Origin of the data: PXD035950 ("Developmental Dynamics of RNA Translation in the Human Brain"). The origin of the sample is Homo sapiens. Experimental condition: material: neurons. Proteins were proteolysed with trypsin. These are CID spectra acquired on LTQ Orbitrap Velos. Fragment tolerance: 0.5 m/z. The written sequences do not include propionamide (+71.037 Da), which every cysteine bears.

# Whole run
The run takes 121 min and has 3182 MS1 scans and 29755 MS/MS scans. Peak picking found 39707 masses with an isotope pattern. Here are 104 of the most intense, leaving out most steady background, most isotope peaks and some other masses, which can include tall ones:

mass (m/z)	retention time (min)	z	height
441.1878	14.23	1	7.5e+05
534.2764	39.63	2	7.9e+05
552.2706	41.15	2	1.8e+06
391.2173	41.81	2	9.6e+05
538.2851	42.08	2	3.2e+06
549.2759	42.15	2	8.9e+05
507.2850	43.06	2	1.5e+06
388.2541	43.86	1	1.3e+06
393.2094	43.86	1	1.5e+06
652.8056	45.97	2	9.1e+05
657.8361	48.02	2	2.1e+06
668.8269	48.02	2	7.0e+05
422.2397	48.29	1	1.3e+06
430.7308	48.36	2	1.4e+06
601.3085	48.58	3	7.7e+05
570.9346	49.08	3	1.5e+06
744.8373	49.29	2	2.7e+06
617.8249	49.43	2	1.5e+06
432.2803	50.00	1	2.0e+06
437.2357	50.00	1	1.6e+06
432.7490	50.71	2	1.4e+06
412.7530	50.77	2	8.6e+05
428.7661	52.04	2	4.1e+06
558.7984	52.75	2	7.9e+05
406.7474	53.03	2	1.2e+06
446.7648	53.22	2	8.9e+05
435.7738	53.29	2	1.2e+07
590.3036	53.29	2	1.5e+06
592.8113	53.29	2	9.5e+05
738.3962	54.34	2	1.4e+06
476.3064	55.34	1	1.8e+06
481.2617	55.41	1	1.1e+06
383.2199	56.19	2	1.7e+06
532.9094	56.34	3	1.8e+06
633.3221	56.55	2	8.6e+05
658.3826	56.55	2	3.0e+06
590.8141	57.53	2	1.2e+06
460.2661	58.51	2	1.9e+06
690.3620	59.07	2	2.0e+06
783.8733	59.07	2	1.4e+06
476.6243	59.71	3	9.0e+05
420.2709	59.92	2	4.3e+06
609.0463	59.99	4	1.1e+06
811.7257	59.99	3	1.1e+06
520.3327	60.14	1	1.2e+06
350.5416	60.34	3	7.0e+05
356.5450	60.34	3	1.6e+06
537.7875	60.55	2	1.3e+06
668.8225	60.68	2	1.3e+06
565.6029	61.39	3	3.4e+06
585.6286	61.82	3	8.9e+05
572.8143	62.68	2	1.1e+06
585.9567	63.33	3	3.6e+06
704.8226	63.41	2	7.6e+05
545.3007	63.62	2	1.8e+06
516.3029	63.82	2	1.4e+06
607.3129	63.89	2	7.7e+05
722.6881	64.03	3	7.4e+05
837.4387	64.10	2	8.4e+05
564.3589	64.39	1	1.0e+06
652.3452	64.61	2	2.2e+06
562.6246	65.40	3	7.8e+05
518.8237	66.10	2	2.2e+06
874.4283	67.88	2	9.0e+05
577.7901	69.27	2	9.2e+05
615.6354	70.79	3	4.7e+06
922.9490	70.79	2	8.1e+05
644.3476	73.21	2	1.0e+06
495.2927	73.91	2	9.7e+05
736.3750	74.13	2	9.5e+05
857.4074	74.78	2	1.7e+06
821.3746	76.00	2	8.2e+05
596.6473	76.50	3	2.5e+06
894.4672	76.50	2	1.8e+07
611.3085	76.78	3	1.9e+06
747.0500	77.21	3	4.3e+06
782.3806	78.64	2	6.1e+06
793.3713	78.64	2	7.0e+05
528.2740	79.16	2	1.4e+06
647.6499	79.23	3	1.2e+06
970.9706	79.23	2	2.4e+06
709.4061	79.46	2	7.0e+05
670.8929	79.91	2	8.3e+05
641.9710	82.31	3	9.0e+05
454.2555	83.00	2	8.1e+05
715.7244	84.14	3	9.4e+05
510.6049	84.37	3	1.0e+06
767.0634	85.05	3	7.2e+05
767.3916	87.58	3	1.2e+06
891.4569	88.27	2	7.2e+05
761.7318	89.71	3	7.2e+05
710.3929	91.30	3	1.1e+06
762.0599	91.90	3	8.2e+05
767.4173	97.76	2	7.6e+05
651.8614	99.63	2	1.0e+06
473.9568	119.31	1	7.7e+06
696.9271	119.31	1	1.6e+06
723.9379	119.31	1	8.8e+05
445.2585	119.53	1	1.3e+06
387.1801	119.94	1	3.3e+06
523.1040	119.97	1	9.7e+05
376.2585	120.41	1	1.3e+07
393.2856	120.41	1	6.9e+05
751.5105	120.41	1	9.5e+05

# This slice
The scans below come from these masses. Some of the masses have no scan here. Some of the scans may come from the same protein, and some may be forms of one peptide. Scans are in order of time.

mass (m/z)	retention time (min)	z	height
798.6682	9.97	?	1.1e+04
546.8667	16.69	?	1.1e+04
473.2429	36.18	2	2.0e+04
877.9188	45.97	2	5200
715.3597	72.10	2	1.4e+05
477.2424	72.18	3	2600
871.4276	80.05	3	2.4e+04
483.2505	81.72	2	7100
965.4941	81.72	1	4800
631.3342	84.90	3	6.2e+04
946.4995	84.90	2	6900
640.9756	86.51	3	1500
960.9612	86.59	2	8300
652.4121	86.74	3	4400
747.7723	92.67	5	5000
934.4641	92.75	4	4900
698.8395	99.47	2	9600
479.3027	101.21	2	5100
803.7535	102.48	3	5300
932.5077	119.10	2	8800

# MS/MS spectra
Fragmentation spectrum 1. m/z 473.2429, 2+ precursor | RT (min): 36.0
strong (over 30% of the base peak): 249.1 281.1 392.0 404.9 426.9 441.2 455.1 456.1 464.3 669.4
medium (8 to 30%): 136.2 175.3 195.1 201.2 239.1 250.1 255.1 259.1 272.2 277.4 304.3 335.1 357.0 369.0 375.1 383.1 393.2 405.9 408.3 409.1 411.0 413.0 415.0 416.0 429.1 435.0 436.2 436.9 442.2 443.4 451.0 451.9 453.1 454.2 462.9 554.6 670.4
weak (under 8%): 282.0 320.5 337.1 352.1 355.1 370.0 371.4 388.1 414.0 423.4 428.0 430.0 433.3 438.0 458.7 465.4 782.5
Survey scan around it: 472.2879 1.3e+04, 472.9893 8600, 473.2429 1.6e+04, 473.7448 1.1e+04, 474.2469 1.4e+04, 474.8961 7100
Ions assigned: 175.3 y1 | 304.3 y2 | 441.2 y3 | 554.6 y4 | 669.4 y5 | 782.5 y6 | 277.4 b2 | 423.4 y3-18 | 259.1 b2-18 | 249.1 a2 | 392.0 y6(2+) or b3 | 464.3 precursor-18(2+) | 442.2 y3 isotope | 670.4 y5 isotope
Possible identities: {"YLDIHER": "confident, 99%"}

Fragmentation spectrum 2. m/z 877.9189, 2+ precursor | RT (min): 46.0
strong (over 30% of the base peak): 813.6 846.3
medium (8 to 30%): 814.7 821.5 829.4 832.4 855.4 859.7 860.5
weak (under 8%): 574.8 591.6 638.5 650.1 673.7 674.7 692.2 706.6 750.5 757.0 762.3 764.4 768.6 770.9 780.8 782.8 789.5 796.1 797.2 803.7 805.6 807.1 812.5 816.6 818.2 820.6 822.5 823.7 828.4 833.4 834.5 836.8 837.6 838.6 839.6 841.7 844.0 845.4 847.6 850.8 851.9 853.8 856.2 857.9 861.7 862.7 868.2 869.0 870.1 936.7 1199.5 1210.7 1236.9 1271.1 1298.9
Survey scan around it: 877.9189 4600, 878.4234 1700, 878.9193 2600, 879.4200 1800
Ions assigned: 821.5 y6 | 822.5 y6 isotope
Possible identities: {"LTELSM[Oxidation]QDEELM[Oxidation]KR": "probable, 90%"}

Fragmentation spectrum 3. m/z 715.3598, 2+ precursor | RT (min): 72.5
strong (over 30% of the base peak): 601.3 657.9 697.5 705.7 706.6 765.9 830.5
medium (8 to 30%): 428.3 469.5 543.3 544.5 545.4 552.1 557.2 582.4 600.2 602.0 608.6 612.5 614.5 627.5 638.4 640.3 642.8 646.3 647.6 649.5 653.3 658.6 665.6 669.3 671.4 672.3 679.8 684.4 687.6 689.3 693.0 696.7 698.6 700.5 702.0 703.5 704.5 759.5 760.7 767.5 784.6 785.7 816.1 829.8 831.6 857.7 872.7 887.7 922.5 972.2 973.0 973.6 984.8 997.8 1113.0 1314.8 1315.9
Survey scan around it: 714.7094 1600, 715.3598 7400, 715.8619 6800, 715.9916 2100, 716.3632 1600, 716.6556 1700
Ions assigned: 543.3 y5 | 600.2 y6 | 671.4 y7 | 784.6 y8 | 646.3 b5 | 759.5 b6 | 830.5 b7 | 887.7 b8 | 984.8 b9 | 1314.8 b12 | 657.9 b12(2+) | 428.3 y4-18 | 582.4 y6-18 | 653.3 y7-18 | 767.5 y8-17 | 706.6 precursor-18(2+) | 672.3 y7 isotope | 831.6 b7 isotope
Possible identities: {"YFHVVIAGPQDSP": "confident, 99%"}

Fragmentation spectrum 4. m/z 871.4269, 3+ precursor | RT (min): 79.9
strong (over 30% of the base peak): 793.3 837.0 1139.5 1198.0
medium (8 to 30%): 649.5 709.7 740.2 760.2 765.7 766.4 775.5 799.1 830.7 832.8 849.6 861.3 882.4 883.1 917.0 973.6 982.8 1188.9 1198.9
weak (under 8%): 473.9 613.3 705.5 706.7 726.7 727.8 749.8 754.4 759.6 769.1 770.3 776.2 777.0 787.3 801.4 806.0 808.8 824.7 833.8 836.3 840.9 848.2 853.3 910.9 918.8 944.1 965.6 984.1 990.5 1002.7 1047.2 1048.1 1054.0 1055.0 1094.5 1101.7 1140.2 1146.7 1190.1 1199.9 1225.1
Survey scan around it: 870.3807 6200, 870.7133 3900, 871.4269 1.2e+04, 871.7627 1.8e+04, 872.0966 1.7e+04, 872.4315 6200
Ions assigned: 649.5 y6 | 849.6 y8 | 910.9 y18(2+) | 740.2 b15(2+) | 775.5 b16(2+) | 832.8 b17(2+) | 882.4 b18(2+) | 982.8 b20(2+) | 1047.2 b21(2+) | 1198.0 b24(2+) | 917.0 b19-18(2+) | 973.6 b20-18(2+) | 1139.5 b23-18(2+) or b23-17(2+) | 1188.9 y24(2+) or b24-18(2+)
Possible identities: {"HVGDLGNVTADKDGVADVSIEDSVIS": "likely, 75%"}

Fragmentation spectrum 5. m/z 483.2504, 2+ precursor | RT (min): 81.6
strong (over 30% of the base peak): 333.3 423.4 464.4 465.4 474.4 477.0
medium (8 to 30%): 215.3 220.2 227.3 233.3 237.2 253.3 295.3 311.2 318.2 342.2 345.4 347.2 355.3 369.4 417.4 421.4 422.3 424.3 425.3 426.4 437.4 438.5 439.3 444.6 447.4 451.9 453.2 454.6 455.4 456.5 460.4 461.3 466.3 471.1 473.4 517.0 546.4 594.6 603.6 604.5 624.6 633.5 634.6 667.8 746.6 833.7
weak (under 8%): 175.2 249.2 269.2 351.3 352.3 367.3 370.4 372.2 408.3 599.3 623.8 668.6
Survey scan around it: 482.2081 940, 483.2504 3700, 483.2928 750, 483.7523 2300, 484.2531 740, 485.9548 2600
Ions assigned: 220.2 y2 | 333.3 y3 | 477.0 y5 | 624.6 y6 | 227.3 b2 | 342.2 b3 | 546.4 b5 | 633.5 b6 | 746.6 b7 | 833.7 b8 | 474.4 precursor-18(2+) | 634.6 b6 isotope
Possible identities: {"LLDFGSLSN": "confident, 99%"}

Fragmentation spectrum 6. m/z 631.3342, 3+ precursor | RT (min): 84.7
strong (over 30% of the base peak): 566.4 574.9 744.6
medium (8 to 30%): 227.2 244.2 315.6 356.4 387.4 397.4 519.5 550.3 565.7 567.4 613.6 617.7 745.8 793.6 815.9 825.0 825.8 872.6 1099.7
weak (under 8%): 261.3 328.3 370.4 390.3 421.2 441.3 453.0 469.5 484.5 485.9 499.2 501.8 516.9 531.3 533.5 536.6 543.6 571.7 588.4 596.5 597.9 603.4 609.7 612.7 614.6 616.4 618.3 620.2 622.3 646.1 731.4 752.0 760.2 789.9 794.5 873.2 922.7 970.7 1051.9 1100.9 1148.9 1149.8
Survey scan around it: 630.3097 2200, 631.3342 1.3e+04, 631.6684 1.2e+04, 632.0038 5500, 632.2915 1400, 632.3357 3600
Ions assigned: 244.2 y2 | 793.6 y7 | 397.4 y7(2+) | 574.9 y10(2+) | 484.5 b4 | 744.6 b6 | 970.7 b8 | 485.9 b8(2+) | 1099.7 b9 | 550.3 b9(2+) | 825.0 b14(2+) | 227.2 y2-17 | 613.6 b5-18 | 815.9 b14-18(2+) | 603.4 a5 | 614.6 b5-18 isotope | 745.8 b6 isotope | 794.5 y7 isotope
Possible identities: {"KLELFLPEEYPM[Oxidation]AAPK": "probable, 95%"}

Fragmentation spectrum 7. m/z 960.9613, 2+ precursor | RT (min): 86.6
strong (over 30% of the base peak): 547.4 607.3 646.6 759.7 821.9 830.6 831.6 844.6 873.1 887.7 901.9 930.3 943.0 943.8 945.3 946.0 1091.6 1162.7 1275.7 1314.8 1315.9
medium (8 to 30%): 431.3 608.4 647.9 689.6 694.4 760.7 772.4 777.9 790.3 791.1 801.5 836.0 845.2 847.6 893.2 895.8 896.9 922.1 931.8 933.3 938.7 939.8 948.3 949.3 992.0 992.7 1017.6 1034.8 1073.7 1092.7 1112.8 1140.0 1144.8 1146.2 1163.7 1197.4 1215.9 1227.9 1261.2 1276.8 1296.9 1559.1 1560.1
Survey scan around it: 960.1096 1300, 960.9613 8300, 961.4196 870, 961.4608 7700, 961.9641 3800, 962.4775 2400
Relative to scan 3, this peptide measures about 491.20 Da heavier. Recurring here: scan 3's b5, b6, b7, b8 and b12. Shifted by that mass: scan 3's y5 to 1034.8 (y10 here), y6 to 1091.6 (y11 here), y7 to 1162.7 (y12 here), y8 to 1275.7 (y13 here).
Ions assigned: 607.3 y6 | 694.4 y7 | 1034.8 y10 | 1091.6 y11 | 1162.7 y12 | 1275.7 y13 | 547.4 b4 | 646.6 b5 | 759.7 b6 | 830.6 b7 | 887.7 b8 | 1112.8 b10 | 1227.9 b11 | 1314.8 b12 | 1559.1 b14 | 844.6 b15(2+) | 873.1 b16(2+) | 901.9 b17(2+) | 1017.6 y10-17 | 1296.9 b12-18 | 760.7 b6 isotope | 831.6 b7 isotope | 1092.7 y11 isotope | 1163.7 y12 isotope | 1276.8 y13 isotope | 1315.9 b12 isotope | 1560.1 b14 isotope
Possible identities: {"YFHVVIAGPQDSPFEGGT": "confident, 99%"}

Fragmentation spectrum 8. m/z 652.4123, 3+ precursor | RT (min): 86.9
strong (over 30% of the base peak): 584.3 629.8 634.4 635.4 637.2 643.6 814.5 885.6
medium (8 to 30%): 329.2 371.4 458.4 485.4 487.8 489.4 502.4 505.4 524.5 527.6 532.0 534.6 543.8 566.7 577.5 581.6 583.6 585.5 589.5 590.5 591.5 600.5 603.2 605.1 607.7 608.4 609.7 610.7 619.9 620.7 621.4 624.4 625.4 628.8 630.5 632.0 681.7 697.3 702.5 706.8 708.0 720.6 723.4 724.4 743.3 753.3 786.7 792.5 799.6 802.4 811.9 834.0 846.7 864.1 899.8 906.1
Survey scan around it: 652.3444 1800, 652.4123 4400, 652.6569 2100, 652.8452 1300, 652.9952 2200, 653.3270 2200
Ions assigned: none
Possible identities: no peptide assigned

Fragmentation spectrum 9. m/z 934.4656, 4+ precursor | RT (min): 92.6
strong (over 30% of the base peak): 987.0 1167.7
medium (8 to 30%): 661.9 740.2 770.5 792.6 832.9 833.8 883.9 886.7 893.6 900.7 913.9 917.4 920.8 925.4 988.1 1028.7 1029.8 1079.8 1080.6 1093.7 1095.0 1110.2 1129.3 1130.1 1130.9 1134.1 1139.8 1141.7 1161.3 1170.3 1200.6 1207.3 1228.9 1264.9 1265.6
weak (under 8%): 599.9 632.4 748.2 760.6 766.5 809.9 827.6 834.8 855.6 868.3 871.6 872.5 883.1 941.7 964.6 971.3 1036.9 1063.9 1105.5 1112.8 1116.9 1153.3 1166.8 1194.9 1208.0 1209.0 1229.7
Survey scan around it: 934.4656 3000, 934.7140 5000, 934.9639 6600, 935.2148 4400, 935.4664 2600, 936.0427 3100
Ions assigned: 632.4 y5 | 941.7 y8 | 1028.7 y9 | 1141.7 y10 | 1228.9 y11 | 1129.3 y21(2+) | 1207.3 y23(2+) | 1264.9 y24(2+) | 792.6 b8 | 893.6 b9 | 964.6 b10 | 1079.8 b11 | 661.9 b13(2+) | 740.2 b15(2+) | 1029.8 y9 isotope | 1229.7 y11 isotope
Possible identities: {"HVGDLGNVTADKDGVADVSIEDSVISLSGDHCIIGR": "probable, 90%"}

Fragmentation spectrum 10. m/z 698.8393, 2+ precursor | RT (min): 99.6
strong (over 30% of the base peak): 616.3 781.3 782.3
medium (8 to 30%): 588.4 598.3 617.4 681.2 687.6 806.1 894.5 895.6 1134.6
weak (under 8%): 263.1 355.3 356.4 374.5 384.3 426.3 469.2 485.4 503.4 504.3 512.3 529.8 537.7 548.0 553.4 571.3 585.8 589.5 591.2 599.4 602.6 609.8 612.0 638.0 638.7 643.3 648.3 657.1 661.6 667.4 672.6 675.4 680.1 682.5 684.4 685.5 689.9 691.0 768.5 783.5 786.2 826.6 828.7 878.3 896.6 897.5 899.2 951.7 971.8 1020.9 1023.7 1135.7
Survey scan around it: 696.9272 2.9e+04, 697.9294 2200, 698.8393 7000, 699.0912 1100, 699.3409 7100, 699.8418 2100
Ions assigned: 263.1 y2 | 426.3 y3 | 781.3 y6 | 894.5 y7 | 503.4 b4 | 616.3 b5 | 1134.6 b9 | 598.3 b5-18 | 588.4 a5 | 689.9 precursor-18(2+) | 599.4 b5-18 isotope | 617.4 b5 isotope | 782.3 y6 isotope | 1135.7 b9 isotope
Possible identities: {"LELFLPEEYPM[Oxidation]": "probable, 95%"}

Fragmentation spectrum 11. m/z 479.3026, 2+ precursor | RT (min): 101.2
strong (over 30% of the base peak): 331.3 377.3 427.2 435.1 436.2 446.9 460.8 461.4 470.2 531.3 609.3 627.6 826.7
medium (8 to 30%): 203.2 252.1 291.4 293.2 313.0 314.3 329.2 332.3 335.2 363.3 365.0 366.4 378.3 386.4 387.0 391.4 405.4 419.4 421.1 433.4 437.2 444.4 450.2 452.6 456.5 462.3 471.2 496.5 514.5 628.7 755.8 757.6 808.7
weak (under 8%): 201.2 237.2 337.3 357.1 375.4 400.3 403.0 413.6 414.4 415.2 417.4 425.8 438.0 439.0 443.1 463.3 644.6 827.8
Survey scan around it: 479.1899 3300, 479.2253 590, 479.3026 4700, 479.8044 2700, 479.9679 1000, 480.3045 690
Ions assigned: 203.2 y2 | 331.3 y3 | 444.4 y4 | 531.3 y5 | 644.6 y6 | 757.6 y7 | 201.2 b2 | 314.3 b3 | 427.2 b4 | 514.5 b5 | 627.6 b6 | 755.8 b7 | 826.7 b8 | 496.5 b5-18 | 808.7 b8-18 | 470.2 precursor-18(2+) | 628.7 b6 isotope | 827.8 b8 isotope
Possible identities: {"TVLLSIQAL": "probable, 95%"}

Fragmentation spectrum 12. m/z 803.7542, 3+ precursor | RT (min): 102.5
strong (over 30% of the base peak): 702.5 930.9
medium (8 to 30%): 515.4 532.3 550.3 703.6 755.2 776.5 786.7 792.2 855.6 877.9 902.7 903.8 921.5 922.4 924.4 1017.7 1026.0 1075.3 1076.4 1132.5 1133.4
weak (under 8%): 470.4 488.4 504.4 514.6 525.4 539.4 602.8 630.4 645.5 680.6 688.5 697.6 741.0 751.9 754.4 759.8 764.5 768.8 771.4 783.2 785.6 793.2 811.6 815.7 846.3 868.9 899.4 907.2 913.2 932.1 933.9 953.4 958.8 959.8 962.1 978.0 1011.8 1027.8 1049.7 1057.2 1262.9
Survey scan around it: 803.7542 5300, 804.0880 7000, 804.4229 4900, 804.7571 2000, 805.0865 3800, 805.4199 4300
Ions assigned: 645.5 y6 | 702.5 y7 | 815.7 y8 | 902.7 y9 | 1049.7 y10 | 930.9 y17(2+) | 550.3 b5 | 962.1 b18(2+) | 1026.0 b19(2+) | 1132.5 b21(2+) | 470.4 y4-17 | 532.3 b5-18 | 703.6 y7 isotope
Possible identities: {"FDSSLPQNQPFVFSLGTGQVIK": "probable, 90%"}

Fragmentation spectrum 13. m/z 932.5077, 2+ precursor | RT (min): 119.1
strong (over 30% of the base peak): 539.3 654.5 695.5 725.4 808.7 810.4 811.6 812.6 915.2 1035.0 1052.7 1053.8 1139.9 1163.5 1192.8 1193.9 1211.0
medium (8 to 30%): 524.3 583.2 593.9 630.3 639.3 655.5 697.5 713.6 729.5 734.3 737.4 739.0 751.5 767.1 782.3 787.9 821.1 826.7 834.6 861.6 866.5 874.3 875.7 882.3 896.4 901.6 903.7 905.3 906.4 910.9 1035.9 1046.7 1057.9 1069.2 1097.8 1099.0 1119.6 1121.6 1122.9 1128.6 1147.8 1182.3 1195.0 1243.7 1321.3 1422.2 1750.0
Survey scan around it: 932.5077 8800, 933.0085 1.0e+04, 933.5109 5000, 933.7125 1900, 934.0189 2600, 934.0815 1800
Ions assigned: 654.5 y6 | 725.4 y7 | 812.6 y8 | 826.7 b8 | 1052.7 b10 | 1139.9 b11 | 1211.0 b12 | 808.7 b8-18 | 1122.9 b11-17 | 655.5 y6 isotope | 1053.8 b10 isotope
Possible identities: {"TVLLSIQALLSAPNPDDP": "probable, 90%"}

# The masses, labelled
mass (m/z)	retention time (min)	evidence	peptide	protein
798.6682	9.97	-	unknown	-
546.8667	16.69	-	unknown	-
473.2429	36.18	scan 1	YLDIHER	TIMM10
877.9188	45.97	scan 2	LTELSM[Oxidation]QDEELM[Oxidation]KR	TIMM10
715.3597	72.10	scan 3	YFHVVIAGPQDSP	UBE2N
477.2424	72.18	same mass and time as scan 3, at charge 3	YFHVVIAGPQDSP	UBE2N
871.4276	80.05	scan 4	HVGDLGNVTADKDGVADVSIEDSVIS (uncertain)	SOD1, if the peptide is right
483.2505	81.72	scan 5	LLDFGSLSN	RPS17
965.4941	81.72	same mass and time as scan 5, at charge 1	LLDFGSLSN	RPS17
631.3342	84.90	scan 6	KLELFLPEEYPM[Oxidation]AAPK	UBE2N
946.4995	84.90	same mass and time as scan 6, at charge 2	KLELFLPEEYPM[Oxidation]AAPK	UBE2N
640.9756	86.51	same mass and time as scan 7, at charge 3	YFHVVIAGPQDSPFEGGT	UBE2N
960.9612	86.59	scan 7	YFHVVIAGPQDSPFEGGT	UBE2N
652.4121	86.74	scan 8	unknown	-
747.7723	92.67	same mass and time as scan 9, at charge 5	HVGDLGNVTADKDGVADVSIEDSVISLSGDHCIIGR	SOD1
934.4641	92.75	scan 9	HVGDLGNVTADKDGVADVSIEDSVISLSGDHCIIGR	SOD1
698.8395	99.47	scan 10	LELFLPEEYPM[Oxidation]	UBE2N
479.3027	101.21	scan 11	TVLLSIQAL	UBE2N (or a close relative)
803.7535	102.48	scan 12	FDSSLPQNQPFVFSLGTGQVIK	FKBP2
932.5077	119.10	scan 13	TVLLSIQALLSAPNPDDP	UBE2N

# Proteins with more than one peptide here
- Scans 1 and 2: 2 peptides of Mitochondrial import inner membrane translocase subunit Tim10 (TIMM10, P62072). These scans cover residues 58-64 and 69-82 of its 90 residues.
- Scans 3, 6, 7, 10, 11 and 13: 6 peptides of Ubiquitin-conjugating enzyme E2 N (UBE2N, P61088). These scans cover residues 34-51, 53-68 and 103-120 of its 152 residues. 1 of the peptides could also come from a close relative.